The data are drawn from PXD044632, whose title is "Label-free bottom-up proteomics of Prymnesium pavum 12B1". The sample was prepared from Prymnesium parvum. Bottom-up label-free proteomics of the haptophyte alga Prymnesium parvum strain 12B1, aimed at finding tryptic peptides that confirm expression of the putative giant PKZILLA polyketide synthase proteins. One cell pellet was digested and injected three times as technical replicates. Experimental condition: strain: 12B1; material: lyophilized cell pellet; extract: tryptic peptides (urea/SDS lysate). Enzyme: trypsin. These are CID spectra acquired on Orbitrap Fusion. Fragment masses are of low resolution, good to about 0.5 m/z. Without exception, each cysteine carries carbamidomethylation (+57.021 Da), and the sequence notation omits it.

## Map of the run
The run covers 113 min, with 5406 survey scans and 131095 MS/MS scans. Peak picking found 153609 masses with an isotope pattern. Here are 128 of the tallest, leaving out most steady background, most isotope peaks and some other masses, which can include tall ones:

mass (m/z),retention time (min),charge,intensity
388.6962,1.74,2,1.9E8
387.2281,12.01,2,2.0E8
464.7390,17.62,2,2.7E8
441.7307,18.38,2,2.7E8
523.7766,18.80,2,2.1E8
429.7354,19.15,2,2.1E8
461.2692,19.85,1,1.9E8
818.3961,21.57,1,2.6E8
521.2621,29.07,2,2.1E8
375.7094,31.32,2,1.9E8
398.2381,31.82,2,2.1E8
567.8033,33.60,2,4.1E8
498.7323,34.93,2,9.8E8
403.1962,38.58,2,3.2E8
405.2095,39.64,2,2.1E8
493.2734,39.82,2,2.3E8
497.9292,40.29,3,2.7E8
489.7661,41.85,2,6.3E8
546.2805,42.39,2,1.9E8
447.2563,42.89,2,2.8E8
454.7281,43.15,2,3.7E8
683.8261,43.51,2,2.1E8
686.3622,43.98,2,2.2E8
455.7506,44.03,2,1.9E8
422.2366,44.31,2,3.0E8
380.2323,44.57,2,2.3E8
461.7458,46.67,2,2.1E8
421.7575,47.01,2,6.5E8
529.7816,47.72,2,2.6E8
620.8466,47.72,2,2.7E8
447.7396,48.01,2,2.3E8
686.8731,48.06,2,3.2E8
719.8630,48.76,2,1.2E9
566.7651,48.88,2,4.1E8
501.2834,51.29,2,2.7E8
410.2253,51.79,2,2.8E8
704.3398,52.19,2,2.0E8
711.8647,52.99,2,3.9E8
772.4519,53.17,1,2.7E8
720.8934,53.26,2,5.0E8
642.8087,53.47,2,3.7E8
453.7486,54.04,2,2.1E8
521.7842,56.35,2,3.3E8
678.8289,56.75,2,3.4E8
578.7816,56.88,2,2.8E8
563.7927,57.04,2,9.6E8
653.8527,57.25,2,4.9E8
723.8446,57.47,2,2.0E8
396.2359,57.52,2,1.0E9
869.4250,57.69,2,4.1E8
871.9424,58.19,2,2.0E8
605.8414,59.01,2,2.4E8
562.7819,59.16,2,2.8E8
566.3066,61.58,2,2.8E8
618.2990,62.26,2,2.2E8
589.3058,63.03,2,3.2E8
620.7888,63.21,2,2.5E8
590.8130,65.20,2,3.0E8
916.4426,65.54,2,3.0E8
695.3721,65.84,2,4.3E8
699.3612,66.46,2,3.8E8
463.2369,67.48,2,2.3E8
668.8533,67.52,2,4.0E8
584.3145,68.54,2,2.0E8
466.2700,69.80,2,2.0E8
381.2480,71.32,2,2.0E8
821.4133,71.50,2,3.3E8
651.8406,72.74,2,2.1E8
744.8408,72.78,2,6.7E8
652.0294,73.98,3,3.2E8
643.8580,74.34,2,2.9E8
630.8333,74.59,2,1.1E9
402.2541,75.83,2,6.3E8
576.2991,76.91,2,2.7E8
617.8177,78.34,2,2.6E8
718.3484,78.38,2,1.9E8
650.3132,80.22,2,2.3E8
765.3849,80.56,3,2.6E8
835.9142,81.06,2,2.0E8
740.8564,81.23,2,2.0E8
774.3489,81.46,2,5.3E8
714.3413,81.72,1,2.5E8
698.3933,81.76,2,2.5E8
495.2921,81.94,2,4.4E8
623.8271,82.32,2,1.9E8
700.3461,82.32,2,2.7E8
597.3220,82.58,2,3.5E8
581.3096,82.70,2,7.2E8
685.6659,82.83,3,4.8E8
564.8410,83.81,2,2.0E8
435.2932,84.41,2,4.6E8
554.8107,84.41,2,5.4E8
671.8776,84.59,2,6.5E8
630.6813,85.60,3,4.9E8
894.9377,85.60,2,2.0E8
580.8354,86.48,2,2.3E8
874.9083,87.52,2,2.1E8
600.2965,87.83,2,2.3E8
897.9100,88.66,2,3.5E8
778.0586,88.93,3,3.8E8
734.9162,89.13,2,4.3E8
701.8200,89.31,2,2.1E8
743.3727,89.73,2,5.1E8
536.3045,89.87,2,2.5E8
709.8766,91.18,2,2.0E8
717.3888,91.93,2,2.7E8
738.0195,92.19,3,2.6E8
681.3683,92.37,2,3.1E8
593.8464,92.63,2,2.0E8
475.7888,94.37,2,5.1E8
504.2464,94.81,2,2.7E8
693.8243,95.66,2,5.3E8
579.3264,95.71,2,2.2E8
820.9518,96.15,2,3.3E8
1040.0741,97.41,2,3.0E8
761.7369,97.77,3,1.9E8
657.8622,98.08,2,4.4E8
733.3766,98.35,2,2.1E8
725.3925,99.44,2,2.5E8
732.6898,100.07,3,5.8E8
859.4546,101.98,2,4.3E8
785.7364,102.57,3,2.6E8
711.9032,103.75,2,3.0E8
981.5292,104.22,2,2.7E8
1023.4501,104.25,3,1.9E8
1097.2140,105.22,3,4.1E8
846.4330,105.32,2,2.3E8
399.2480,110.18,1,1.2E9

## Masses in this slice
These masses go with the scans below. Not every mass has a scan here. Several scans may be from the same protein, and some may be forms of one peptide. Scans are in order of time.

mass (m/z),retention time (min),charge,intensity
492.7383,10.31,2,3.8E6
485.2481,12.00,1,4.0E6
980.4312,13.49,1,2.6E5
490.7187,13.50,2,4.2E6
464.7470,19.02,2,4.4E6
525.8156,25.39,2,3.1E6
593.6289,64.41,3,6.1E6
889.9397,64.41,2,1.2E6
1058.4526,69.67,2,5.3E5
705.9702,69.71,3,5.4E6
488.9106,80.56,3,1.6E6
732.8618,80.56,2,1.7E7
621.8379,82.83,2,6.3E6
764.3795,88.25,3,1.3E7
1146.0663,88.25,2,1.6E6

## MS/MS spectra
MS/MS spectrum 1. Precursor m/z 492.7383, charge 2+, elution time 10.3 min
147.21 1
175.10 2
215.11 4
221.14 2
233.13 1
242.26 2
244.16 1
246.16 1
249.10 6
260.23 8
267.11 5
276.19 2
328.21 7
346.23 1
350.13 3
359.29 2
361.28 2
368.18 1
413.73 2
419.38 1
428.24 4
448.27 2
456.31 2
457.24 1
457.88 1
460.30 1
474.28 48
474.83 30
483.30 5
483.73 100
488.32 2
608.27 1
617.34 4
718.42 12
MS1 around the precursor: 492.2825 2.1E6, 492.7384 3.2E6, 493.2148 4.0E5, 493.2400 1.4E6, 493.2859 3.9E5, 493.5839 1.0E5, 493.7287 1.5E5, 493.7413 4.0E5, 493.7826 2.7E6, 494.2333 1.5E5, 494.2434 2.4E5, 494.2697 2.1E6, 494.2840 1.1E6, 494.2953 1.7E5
First choice: EHTEELAR (confidence 99%)
From: methylmalonate-semialdehyde dehydrogenase (CoA acylating) (AB1Y20_006034, A0AB34J4L3)
Fragment matches: 175.10 y1, 246.16 y2, 249.10 b2-H2O, 267.11 b2, 350.13 b3-H2O, 359.29 y3, 428.24 y7++, 483.73 precursor-H2O++, 488.32 y4, 617.34 y5, 718.42 y6

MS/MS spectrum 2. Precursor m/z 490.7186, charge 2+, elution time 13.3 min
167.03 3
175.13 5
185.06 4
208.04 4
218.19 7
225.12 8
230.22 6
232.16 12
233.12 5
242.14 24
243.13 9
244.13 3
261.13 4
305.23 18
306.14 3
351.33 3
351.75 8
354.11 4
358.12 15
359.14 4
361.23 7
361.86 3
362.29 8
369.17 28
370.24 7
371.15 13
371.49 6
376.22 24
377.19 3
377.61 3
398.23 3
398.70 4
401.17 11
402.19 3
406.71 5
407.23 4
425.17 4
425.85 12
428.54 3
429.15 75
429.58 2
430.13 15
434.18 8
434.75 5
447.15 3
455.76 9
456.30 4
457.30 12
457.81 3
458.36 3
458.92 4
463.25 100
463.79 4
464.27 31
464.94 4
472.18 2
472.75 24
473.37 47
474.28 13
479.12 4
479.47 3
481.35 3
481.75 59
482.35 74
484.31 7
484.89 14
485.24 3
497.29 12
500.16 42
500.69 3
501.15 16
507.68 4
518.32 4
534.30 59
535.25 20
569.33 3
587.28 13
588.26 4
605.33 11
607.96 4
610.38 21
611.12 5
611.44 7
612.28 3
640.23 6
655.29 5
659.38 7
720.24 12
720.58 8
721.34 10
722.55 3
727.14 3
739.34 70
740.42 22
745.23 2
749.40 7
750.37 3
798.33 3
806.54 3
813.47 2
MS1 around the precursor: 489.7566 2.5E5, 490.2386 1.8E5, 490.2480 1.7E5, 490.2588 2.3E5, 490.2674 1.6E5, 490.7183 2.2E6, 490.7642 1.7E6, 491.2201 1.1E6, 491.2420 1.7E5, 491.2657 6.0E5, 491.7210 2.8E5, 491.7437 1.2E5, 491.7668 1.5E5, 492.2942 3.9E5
First choice: EMDAASASAK (confidence 99%)
From: methylmalonate-semialdehyde dehydrogenase (CoA acylating) (AB1Y20_006034, A0AB34J4L3)
Fragment matches: 218.19 y2, 232.16 y5++, 261.13 b2, 305.23 y3, 358.12 b3-H2O, 359.14 b3-H2O 13C, 376.22 y4 or b3, 429.15 b4-H2O, 447.15 b4, 463.25 y5, 481.75 precursor-H2O++, 500.16 b5-H2O, 534.30 y6, 535.25 y6 13C, 587.28 y7-H2O or b6-H2O, 605.33 y7, 720.24 y8

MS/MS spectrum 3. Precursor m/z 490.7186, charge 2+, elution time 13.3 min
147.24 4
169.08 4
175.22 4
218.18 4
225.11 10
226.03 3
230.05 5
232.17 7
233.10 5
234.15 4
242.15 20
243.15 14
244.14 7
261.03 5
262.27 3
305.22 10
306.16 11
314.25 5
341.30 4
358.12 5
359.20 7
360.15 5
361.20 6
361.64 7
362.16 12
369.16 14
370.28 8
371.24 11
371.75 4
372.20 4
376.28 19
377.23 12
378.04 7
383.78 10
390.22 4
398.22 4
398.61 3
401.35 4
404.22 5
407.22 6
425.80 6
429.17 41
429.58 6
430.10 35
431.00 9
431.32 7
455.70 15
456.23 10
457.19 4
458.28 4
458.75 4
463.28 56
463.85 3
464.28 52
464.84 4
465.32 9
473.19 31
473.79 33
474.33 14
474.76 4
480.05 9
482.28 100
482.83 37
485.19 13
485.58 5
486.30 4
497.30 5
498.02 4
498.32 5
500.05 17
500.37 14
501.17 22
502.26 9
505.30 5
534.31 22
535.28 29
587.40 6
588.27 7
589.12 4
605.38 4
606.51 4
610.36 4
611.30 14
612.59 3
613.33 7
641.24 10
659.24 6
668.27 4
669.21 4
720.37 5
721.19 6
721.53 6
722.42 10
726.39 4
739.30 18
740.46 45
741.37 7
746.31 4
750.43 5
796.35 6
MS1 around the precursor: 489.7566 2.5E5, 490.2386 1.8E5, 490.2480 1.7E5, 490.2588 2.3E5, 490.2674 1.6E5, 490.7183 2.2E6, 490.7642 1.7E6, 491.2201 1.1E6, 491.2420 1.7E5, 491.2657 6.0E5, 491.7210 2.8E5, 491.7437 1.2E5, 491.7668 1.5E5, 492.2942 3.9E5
The same precursor as scan 2 and at about the same time. The peaks in common include scan 2's b2, y2, y3, y5, y6 and y8.
First choice: EMDAASASAK (confidence 99%)
From: methylmalonate-semialdehyde dehydrogenase (CoA acylating) (AB1Y20_006034, A0AB34J4L3)
Fragment matches: 147.24 y1, 218.18 y2, 261.03 b2, 305.22 y3, 376.28 y4 or b3, 429.17 b4-H2O, 463.28 y5, 534.31 y6, 720.37 y8

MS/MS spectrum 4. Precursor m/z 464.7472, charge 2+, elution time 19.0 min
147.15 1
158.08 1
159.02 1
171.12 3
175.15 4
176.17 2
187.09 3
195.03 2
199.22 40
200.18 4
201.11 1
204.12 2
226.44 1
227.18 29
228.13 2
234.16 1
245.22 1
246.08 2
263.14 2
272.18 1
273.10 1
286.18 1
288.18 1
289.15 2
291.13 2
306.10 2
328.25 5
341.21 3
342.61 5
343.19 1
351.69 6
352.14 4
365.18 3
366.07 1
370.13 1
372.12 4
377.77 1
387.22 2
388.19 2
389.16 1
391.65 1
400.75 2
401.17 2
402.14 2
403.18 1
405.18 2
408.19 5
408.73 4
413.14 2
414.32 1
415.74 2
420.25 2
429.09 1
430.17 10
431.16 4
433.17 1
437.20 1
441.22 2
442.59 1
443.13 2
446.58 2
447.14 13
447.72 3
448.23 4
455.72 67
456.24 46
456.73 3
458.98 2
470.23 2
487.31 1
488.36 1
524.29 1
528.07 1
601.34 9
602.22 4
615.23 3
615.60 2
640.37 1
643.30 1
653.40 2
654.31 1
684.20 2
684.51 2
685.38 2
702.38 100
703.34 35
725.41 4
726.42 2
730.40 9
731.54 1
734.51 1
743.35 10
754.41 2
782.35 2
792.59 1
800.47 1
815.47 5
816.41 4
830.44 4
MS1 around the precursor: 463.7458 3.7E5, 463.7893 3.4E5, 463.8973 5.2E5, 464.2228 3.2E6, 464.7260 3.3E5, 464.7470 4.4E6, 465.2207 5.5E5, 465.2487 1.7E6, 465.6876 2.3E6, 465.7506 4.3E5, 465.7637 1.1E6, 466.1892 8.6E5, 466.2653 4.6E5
First choice: ILTMEHGK (confidence 99%)
From: methylmalonate-semialdehyde dehydrogenase (CoA acylating) (AB1Y20_006034, A0AB34J4L3)
Fragment matches: 187.09 y2-NH3, 199.22 a2, 204.12 y2, 227.18 b2, 328.25 b3, 341.21 y3, 351.69 y6++, 441.22 b4-H2O, 455.72 precursor-H2O++, 470.23 y4, 601.34 y5, 602.22 y5 13C, 702.38 y6, 703.34 y6 13C, 725.41 b6, 726.42 b6 13C, 815.47 y7

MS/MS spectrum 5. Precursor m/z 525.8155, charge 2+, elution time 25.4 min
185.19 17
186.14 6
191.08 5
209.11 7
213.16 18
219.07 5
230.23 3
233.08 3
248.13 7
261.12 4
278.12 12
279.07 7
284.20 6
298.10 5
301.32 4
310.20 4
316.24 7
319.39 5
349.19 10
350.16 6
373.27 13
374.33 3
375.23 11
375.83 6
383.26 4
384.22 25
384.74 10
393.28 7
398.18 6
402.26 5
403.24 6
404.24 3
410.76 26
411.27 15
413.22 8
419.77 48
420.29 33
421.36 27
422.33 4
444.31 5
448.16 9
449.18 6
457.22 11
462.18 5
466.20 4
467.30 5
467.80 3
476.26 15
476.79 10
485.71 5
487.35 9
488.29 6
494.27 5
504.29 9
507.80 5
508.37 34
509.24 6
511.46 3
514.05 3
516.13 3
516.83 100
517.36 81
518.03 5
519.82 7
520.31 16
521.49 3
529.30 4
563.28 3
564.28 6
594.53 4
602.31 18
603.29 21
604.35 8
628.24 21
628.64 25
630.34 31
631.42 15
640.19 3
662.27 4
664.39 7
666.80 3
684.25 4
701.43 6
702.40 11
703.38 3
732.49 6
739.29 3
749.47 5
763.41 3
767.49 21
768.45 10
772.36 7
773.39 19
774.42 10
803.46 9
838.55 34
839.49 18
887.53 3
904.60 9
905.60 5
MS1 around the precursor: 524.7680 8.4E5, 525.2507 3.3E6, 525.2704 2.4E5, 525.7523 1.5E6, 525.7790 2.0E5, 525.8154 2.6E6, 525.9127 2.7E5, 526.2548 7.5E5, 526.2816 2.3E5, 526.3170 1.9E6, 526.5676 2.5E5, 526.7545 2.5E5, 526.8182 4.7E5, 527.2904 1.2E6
First choice: VLAHTPIATK (confidence 99%)
From: methylmalonate-semialdehyde dehydrogenase (CoA acylating) (AB1Y20_006034, A0AB34J4L3)
Fragment matches: 185.19 a2, 213.16 b2, 230.23 y2-H2O, 248.13 y2, 284.20 b3, 384.22 y7++, 393.28 a4, 403.24 b4-H2O, 419.77 y8++, 476.26 y9++, 504.29 b5-H2O, 511.46 y5-H2O, 516.83 precursor-H2O++, 529.30 y5, 630.34 y6, 631.42 y6 13C, 732.49 b7, 749.47 y7-H2O, 767.49 y7, 768.45 y7 13C, 803.46 b8, 838.55 y8, 839.49 y8 13C, 904.60 b9, 905.60 b9 13C

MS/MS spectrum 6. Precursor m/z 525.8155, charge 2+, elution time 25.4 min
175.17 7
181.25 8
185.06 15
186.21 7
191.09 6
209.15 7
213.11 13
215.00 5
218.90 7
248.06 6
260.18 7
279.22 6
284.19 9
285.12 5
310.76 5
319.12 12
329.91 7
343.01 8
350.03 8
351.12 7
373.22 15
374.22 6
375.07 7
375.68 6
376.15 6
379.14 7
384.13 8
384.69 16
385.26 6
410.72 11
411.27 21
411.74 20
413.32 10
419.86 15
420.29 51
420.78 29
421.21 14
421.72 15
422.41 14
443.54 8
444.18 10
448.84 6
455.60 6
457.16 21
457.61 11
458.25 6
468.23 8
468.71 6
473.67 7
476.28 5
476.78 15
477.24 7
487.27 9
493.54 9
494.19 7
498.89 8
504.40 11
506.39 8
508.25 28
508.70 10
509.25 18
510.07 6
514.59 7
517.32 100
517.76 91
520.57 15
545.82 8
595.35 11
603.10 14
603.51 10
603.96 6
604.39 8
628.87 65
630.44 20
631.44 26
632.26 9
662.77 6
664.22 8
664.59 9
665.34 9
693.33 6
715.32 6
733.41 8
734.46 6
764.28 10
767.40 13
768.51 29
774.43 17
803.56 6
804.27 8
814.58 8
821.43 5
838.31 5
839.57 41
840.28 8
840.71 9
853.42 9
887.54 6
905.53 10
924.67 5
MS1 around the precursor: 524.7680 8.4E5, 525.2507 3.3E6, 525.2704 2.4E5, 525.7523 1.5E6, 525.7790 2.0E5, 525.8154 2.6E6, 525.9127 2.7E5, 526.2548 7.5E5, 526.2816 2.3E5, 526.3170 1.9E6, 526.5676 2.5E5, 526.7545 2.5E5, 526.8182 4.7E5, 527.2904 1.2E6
The same precursor as scan 5 and at about the same time. The peaks in common include that scan's b2, b3, b8, y2, y6, y7 and y8++.
First choice: VLAHTPIATK (confidence 99%)
From: methylmalonate-semialdehyde dehydrogenase (CoA acylating) (AB1Y20_006034, A0AB34J4L3)
Fragment matches: 185.06 a2, 213.11 b2, 248.06 y2, 284.19 b3, 319.12 y3, 419.86 y8++, 517.76 precursor-NH3++, 630.44 y6, 767.40 y7, 803.56 b8, 821.43 y8-NH3

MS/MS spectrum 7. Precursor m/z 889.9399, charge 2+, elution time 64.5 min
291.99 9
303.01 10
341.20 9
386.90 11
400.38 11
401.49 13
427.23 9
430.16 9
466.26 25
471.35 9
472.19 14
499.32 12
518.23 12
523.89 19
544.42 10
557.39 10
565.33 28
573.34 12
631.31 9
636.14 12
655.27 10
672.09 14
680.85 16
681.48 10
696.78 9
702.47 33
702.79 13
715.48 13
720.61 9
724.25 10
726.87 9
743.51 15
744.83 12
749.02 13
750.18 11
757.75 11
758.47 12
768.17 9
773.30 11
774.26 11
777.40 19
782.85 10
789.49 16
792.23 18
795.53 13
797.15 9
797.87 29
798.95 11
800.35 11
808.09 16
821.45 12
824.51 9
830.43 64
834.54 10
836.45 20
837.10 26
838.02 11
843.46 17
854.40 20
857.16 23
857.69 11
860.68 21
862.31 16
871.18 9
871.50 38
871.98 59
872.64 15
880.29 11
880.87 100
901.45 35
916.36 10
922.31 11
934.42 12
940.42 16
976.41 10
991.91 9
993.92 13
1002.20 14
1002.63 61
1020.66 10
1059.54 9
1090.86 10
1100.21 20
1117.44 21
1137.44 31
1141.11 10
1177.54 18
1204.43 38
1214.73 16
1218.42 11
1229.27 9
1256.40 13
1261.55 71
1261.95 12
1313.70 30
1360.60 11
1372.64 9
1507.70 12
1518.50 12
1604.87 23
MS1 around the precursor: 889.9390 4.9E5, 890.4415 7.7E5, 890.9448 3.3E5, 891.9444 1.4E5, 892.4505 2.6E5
First choice: AISFVGSDTAGAHVYQR (confidence 99%)
From: methylmalonate-semialdehyde dehydrogenase (CoA acylating) (AB1Y20_006034, A0AB34J4L3)
Fragment matches: 466.26 y3, 518.23 b5, 557.39 b6-H2O, 565.33 y4, 631.31 y12++, 680.85 y13++, 702.47 y5, 773.30 y6, 777.40 b8, 797.87 y15++, 830.43 y7, 854.40 y16++, 880.87 precursor-H2O++, 901.45 y8, 1002.63 y9, 1059.54 b12-H2O, 1117.44 y10, 1204.43 y11, 1214.73 b13, 1261.55 y12, 1313.70 b14, 1360.60 y13, 1507.70 y14, 1604.87 b16

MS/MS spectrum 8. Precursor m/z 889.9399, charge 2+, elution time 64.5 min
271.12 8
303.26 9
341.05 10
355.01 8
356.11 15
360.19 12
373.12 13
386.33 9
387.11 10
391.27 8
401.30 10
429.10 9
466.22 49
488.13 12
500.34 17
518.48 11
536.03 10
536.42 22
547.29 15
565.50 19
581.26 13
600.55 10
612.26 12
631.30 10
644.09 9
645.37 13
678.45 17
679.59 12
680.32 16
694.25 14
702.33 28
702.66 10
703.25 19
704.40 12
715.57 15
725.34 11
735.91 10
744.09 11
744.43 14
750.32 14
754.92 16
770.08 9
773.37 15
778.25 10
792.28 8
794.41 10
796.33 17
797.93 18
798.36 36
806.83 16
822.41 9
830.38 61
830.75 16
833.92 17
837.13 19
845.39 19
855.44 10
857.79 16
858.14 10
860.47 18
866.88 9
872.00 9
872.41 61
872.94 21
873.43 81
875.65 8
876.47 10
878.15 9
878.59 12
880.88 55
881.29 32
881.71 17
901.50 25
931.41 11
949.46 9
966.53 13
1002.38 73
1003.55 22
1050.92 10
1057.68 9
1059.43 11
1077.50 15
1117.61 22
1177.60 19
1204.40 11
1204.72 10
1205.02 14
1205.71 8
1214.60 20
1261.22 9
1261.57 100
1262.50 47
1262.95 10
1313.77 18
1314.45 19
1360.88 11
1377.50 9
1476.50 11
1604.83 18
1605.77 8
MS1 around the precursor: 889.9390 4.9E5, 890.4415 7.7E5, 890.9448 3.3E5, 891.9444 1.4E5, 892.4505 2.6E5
Same precursor as scan 7 and at about the same time. Shared peaks include scan 7's y7, y8, y9, y10, y11, y12, y12++ and y15++.
First choice: AISFVGSDTAGAHVYQR (confidence 99%)
From: methylmalonate-semialdehyde dehydrogenase (CoA acylating) (AB1Y20_006034, A0AB34J4L3)
Fragment matches: 303.26 y2, 391.27 a4, 401.30 b4-H2O, 466.22 y3, 500.34 b5-H2O, 547.29 a6 or y4-H2O, 631.30 y12++, 702.33 y5, 773.37 y6, 798.36 y15++, 830.38 y7, 860.47 b9-H2O, 880.88 precursor-H2O++, 901.50 y8, 931.41 b10-H2O, 949.46 b10, 1002.38 y9, 1003.55 y9 13C, 1059.43 b12-H2O, 1077.50 b12, 1117.61 y10, 1204.72 y11, 1214.60 b13, 1261.57 y12, 1262.50 y12 13C, 1313.77 b14, 1604.83 b16, 1605.77 b16 13C

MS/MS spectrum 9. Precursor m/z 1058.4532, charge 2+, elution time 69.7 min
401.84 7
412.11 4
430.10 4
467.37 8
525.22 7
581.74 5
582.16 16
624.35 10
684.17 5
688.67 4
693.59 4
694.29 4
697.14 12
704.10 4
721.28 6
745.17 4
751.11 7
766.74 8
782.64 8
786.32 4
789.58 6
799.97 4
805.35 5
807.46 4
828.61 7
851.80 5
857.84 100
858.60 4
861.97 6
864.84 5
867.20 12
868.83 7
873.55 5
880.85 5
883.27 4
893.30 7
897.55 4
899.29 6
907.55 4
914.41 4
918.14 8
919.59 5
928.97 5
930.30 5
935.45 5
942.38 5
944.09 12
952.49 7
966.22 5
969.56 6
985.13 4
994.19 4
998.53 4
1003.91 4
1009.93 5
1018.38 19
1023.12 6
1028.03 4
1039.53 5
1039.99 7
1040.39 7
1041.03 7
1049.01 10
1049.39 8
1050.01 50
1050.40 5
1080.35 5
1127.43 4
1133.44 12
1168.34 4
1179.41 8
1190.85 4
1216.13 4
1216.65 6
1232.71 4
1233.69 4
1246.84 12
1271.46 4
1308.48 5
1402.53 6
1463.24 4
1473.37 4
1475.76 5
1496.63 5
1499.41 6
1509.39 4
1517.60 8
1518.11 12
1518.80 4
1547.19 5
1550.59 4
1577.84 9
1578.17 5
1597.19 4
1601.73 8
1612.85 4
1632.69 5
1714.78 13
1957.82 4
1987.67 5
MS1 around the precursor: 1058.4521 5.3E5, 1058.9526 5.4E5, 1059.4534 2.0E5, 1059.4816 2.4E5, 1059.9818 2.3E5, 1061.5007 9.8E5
First choice: QSADPAAASALDHAIDDCCK (confidence 99%)
From: Ubiquitin-like domain-containing protein (AB1Y20_019532, A0AB34JSS4)
Fragment matches: 582.16 y4, 624.35 b7-NH3, 694.29 b8-H2O, 697.14 y5, 857.84 y16++, 1018.38 y8, 1133.44 y9, 1475.76 y13, 1517.60 b16-NH3, 1632.69 b17-NH3, 1714.78 y16

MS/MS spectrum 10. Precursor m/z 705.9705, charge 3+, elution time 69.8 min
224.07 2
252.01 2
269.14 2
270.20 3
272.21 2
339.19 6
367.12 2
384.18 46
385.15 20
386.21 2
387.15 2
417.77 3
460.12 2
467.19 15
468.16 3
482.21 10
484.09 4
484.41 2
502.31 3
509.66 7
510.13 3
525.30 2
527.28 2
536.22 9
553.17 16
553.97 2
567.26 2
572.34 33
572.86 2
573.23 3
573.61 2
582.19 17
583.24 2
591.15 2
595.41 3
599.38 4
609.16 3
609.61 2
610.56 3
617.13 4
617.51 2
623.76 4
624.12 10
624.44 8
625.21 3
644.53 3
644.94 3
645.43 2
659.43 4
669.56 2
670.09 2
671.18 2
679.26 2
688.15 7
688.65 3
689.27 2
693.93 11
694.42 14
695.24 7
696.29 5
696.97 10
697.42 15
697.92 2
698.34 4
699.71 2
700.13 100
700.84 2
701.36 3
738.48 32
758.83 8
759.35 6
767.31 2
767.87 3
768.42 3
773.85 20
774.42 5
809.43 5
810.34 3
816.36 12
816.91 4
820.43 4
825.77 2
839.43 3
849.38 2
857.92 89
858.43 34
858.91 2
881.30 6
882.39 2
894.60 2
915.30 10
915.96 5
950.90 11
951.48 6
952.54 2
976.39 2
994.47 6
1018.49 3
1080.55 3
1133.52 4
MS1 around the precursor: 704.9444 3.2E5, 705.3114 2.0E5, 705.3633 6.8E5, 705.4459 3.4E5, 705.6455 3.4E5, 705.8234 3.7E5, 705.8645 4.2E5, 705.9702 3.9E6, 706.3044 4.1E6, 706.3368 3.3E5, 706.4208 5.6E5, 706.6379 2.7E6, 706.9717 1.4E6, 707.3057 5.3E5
Same neutral mass as scan 9, at another charge and at about the same time. Shared peaks include that scan's y4, y5, y8, y9 and y16++.
First choice: QSADPAAASALDHAIDDCCK (confidence 99%)
From: Ubiquitin-like domain-containing protein (AB1Y20_019532, A0AB34JSS4)
Fragment matches: 384.18 b4-H2O, 467.19 y3, 468.16 y3 13C, 482.21 b5-NH3, 553.17 b6-NH3, 553.97 b6-NH3 13C, 572.34 y16+++, 582.19 y4, 583.24 y4 13C, 623.76 y10++, 659.43 y11++, 679.26 y5-H2O, 693.93 y12-H2O++, 697.42 y5, 700.13 precursor-H2O+++, 738.48 y13++, 758.83 b16-H2O++, 767.87 b16++, 773.85 y14++, 809.43 y15++, 816.36 b17-H2O++, 857.92 y16++, 881.30 y7, 882.39 y7 13C, 915.30 y17++, 950.90 y18++, 994.47 y19++, 1018.49 y8, 1133.52 y9

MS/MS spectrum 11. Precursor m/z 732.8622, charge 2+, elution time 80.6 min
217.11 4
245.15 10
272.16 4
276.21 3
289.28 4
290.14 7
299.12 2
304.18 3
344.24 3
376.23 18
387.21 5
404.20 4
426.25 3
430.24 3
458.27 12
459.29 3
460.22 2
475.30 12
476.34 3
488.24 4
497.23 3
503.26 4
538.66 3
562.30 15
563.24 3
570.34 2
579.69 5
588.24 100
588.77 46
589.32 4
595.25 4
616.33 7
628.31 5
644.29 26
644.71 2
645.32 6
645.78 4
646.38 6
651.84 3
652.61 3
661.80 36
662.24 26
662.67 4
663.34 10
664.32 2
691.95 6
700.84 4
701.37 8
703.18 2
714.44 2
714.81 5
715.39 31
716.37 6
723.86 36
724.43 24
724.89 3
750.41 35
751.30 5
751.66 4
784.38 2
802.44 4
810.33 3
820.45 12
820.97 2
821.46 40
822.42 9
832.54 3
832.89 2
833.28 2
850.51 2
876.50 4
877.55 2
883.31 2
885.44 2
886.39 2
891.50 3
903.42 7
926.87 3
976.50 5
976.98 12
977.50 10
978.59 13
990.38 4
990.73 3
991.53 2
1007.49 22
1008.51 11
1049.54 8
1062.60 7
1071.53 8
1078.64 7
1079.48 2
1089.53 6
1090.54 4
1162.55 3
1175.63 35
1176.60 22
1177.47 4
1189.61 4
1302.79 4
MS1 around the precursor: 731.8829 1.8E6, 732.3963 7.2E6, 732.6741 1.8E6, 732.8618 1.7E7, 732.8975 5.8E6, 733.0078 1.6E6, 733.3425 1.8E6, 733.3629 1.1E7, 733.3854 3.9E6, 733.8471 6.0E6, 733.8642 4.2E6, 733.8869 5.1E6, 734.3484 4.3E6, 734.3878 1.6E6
First choice: AAFPAWASTSVSNR (confidence 99%)
From: methylmalonate-semialdehyde dehydrogenase (CoA acylating) (AB1Y20_006034, A0AB34J4L3)
Fragment matches: 289.28 y2, 290.14 b3, 376.23 y3, 387.21 b4, 430.24 a5, 458.27 b5, 459.29 b5 13C, 475.30 y4, 476.34 y4 13C, 562.30 y5, 563.24 y5 13C, 588.24 y11++, 616.33 a6, 644.29 b6, 646.38 y6-NH3, 661.80 y12++, 663.34 y6, 664.32 y6 13C, 715.39 b7, 716.37 b7 13C, 723.86 precursor-H2O++, 750.41 y7, 751.30 y7 13C, 784.38 b8-H2O, 802.44 b8, 821.46 y8, 822.42 y8 13C, 885.44 b9-H2O, 903.42 b9, 1007.49 y9, 1008.51 y9 13C, 1071.53 b11-H2O, 1078.64 y10, 1079.48 y10 13C, 1089.53 b11, 1090.54 b11 13C, 1175.63 y11, 1176.60 b12, 1177.47 b12 13C

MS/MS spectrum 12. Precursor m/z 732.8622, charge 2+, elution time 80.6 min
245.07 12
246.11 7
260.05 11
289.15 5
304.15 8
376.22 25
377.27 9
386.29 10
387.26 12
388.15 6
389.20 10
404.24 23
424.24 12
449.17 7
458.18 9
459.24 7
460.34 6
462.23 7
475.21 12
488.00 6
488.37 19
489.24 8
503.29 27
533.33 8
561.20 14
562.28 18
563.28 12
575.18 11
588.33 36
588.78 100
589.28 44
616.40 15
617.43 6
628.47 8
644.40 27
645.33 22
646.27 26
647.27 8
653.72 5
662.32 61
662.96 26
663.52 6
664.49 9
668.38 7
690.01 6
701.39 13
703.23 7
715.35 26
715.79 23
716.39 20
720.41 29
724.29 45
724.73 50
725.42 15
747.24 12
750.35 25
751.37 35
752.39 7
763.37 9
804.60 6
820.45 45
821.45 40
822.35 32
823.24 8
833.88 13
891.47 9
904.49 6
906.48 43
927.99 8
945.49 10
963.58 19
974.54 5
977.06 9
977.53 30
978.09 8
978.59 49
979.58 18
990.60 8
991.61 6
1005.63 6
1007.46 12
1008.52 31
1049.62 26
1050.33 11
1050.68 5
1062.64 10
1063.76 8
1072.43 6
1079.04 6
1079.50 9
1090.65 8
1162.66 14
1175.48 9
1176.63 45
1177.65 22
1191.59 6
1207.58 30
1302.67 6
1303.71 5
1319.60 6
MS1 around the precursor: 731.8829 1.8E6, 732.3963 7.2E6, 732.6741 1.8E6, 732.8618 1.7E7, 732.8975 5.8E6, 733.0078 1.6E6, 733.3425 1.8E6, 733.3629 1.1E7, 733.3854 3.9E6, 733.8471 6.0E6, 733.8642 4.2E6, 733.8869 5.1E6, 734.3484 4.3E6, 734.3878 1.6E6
Same precursor as scan 11 and at about the same time. The peaks in common include scan 11's y2, y3, y4, y5, y7, y8, y9 and y11.
First choice: AAFPAWASTSVSNR (confidence 99%)
From: methylmalonate-semialdehyde dehydrogenase (CoA acylating) (AB1Y20_006034, A0AB34J4L3)
Fragment matches: 289.15 y2, 376.22 y3, 387.26 b4, 458.18 b5, 475.21 y4, 562.28 y5, 588.78 y11++, 616.40 a6, 644.40 b6, 662.32 y12++, 715.35 b7, 724.29 precursor-H2O++, 724.73 precursor-NH3++, 750.35 y7, 821.45 y8, 1007.46 y9, 1175.48 y11, 1176.63 b12, 1177.65 b12 13C

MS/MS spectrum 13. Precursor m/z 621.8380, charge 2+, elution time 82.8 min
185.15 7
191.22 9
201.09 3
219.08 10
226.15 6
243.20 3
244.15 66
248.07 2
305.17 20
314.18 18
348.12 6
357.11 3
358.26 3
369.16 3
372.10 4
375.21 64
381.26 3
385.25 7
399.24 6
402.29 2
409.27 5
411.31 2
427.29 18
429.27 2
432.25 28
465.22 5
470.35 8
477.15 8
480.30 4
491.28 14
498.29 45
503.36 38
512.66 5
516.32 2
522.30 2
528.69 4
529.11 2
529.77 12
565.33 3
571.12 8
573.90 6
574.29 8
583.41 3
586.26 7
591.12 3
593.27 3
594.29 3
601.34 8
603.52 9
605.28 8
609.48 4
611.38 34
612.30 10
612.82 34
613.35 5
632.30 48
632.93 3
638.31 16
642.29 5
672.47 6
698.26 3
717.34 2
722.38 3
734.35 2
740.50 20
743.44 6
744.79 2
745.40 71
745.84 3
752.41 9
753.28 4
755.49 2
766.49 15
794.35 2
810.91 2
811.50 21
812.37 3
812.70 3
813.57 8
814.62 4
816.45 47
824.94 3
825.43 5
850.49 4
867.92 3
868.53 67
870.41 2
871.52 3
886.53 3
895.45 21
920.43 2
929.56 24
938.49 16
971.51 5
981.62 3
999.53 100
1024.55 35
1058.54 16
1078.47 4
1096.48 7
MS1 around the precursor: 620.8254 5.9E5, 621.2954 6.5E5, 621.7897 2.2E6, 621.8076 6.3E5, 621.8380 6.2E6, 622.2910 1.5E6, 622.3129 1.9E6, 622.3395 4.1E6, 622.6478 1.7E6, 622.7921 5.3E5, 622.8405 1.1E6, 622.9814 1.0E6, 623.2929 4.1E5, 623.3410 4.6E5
First choice: LAELAIEAGMPK (confidence 99%)
From: methylmalonate-semialdehyde dehydrogenase (CoA acylating) (AB1Y20_006034, A0AB34J4L3)
Fragment matches: 185.15 b2, 226.15 y2-H2O, 244.15 y2, 314.18 b3, 375.21 y3, 399.24 a4, 409.27 b4-H2O, 427.29 b4, 432.25 y4, 470.35 a5, 480.30 b5-H2O, 498.29 b5, 503.36 y5, 529.77 y10++, 583.41 a6, 611.38 b6, 612.30 b6 13C, 612.82 precursor-H2O++, 632.30 y6, 722.38 b7-H2O, 740.50 b7, 745.40 y7, 811.50 b8, 812.37 b8 13C, 816.45 y8, 850.49 b9-H2O, 868.53 b9, 929.56 y9, 971.51 a10, 999.53 b10, 1058.54 y10

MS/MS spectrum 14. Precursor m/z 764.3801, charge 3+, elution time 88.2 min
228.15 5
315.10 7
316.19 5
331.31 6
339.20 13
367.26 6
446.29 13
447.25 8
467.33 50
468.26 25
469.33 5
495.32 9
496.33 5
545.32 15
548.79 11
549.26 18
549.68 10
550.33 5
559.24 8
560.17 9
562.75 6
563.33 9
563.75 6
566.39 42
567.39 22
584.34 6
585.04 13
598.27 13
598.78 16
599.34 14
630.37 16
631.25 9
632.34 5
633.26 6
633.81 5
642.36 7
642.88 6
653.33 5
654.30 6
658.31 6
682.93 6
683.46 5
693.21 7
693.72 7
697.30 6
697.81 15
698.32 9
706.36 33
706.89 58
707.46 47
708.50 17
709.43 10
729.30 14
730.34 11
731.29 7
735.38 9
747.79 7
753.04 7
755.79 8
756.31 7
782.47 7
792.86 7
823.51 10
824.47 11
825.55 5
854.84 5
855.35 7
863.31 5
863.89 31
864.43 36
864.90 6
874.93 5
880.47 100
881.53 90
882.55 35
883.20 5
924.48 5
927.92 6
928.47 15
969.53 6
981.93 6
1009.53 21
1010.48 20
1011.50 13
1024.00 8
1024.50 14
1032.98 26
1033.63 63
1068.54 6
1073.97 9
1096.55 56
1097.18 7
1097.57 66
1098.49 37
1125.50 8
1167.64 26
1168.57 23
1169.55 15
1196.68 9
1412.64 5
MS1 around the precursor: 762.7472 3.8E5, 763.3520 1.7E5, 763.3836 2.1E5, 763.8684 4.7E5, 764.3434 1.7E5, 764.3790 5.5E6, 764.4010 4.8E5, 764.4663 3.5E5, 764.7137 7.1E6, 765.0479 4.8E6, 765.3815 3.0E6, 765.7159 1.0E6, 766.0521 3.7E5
First choice: VKPIGAPGCPFASEGDYVDALK (confidence 99%)
From: Ubiquitin-like domain-containing protein (AB1Y20_019532, A0AB34JSS4)
Fragment matches: 228.15 b2, 331.31 y3, 446.29 y4, 467.33 a5, 495.32 b5, 545.32 y5, 548.79 y10++, 562.75 b11++, 566.39 b6, 584.34 y11++, 598.78 b12++, 706.36 y13++ or b14++, 823.51 y7, 863.89 y16++, 880.47 y8 or b9, 1009.53 y9, 1032.98 y20++, 1096.55 y10, 1167.64 y11, 1168.57 y11 13C

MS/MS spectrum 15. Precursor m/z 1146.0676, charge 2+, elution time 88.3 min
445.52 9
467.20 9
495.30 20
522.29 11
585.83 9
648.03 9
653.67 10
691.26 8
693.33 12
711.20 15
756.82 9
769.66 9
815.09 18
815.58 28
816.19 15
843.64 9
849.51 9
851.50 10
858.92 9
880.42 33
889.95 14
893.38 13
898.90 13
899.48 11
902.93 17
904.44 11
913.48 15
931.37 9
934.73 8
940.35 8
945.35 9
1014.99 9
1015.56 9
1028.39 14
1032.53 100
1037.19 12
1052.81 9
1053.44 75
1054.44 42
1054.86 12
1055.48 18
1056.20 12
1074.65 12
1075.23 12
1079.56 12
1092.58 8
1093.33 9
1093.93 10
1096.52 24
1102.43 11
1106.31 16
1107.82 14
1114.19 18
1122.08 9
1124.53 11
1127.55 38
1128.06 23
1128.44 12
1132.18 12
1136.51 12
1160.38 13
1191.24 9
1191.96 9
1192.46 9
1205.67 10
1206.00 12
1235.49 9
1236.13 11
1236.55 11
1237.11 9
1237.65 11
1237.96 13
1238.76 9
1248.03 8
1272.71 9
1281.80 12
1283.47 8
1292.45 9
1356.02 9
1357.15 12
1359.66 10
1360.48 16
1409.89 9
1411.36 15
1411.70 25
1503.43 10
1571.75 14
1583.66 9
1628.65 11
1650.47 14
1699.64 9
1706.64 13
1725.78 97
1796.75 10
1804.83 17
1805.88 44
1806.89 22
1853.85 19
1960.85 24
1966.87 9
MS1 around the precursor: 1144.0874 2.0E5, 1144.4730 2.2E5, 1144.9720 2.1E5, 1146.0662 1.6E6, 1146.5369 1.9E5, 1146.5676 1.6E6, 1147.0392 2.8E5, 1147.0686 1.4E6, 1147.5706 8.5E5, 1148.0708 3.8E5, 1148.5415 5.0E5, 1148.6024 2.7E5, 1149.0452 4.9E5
Same neutral mass as scan 14, in a different charge state and at about the same time. Shared peaks include that scan's b5, y10 and y20++.
First choice: VKPIGAPGCPFASEGDYVDALK (confidence 99%)
From: Ubiquitin-like domain-containing protein (AB1Y20_019532, A0AB34JSS4)
Fragment matches: 495.30 b5, 815.09 y15++, 880.42 y8, 898.90 y17++, 1032.53 y20++, 1096.52 y10, 1124.53 b11, 1411.70 y13 or b14, 1571.75 y14, 1583.66 b16, 1628.65 y15, 1725.78 y16, 1796.75 y17, 1853.85 y18, 1960.85 b19, 1966.87 y19

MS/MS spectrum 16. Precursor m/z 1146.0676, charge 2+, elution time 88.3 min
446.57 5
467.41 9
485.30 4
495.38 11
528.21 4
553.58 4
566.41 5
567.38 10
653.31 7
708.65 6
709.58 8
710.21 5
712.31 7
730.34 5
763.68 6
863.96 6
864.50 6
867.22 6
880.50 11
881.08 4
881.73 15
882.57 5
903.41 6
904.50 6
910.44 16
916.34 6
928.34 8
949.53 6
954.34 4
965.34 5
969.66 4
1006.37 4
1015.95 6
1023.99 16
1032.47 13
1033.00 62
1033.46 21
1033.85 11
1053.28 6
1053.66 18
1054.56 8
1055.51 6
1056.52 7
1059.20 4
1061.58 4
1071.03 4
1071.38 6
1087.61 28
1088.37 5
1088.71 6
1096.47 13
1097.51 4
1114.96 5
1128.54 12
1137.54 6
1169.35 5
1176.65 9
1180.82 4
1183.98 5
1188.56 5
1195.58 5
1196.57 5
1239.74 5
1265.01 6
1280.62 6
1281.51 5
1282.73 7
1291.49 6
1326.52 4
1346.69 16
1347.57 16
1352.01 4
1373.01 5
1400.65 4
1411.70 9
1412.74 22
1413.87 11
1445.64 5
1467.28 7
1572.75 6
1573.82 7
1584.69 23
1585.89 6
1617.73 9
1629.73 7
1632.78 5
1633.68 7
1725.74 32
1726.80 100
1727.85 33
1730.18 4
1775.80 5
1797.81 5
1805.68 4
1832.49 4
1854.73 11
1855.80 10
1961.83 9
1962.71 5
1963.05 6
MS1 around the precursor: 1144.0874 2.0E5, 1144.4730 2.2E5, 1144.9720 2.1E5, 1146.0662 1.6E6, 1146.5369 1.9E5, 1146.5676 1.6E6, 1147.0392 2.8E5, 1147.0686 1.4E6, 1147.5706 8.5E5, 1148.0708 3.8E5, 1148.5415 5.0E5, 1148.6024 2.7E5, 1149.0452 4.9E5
Same precursor as scan 15 and at about the same time. Shared peaks include that scan's b5, y10, y16 and y20++.
First choice: VKPIGAPGCPFASEGDYVDALK (confidence 90%)
From: Ubiquitin-like domain-containing protein (AB1Y20_019532, A0AB34JSS4)
Fragment matches: 467.41 a5, 495.38 b5, 566.41 b6, 880.50 y8 or b9, 949.53 a10, 1032.47 y20++, 1087.61 y21-H2O++, 1096.47 y10, 1097.51 y10 13C, 1195.58 b12, 1196.57 b12 13C, 1282.73 b13, 1411.70 y13 or b14, 1725.74 y16

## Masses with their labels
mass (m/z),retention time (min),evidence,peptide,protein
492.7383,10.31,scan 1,EHTEELAR,methylmalonate-semialdehyde dehydrogenase (CoA acylating) (A0AB34J4L3)
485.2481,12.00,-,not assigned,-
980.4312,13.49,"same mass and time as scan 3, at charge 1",EMDAASASAK,methylmalonate-semialdehyde dehydrogenase (CoA acylating) (A0AB34J4L3)
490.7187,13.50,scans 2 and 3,EMDAASASAK,methylmalonate-semialdehyde dehydrogenase (CoA acylating) (A0AB34J4L3)
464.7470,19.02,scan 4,ILTMEHGK,methylmalonate-semialdehyde dehydrogenase (CoA acylating) (A0AB34J4L3)
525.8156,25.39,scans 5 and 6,VLAHTPIATK,methylmalonate-semialdehyde dehydrogenase (CoA acylating) (A0AB34J4L3)
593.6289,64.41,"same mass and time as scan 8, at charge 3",AISFVGSDTAGAHVYQR,methylmalonate-semialdehyde dehydrogenase (CoA acylating) (A0AB34J4L3)
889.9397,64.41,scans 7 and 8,AISFVGSDTAGAHVYQR,methylmalonate-semialdehyde dehydrogenase (CoA acylating) (A0AB34J4L3)
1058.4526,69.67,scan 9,QSADPAAASALDHAIDDCCK,Ubiquitin-like domain-containing protein (A0AB34JSS4)
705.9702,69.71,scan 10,QSADPAAASALDHAIDDCCK,Ubiquitin-like domain-containing protein (A0AB34JSS4)
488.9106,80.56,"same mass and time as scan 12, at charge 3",AAFPAWASTSVSNR,methylmalonate-semialdehyde dehydrogenase (CoA acylating) (A0AB34J4L3)
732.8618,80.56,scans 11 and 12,AAFPAWASTSVSNR,methylmalonate-semialdehyde dehydrogenase (CoA acylating) (A0AB34J4L3)
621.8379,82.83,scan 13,LAELAIEAGMPK,methylmalonate-semialdehyde dehydrogenase (CoA acylating) (A0AB34J4L3)
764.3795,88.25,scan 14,VKPIGAPGCPFASEGDYVDALK,Ubiquitin-like domain-containing protein (A0AB34JSS4)
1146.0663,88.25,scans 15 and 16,VKPIGAPGCPFASEGDYVDALK,Ubiquitin-like domain-containing protein (A0AB34JSS4)

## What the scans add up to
- Scans 1, 2, 3, 4, 5, 6, 7, 8, 11, 12 and 13: 7 peptides of methylmalonate-semialdehyde dehydrogenase (CoA acylating) (AB1Y20_006034, A0AB34J4L3). These scans cover residues 66-75, 77-100, 113-128, 220-231 and 255-271 of its 532 residues.
- Scans 9, 10, 14, 15 and 16: 2 peptides of Ubiquitin-like domain-containing protein (AB1Y20_019532, A0AB34JSS4). These scans cover residues 151-172 and 186-205 of its 210 residues.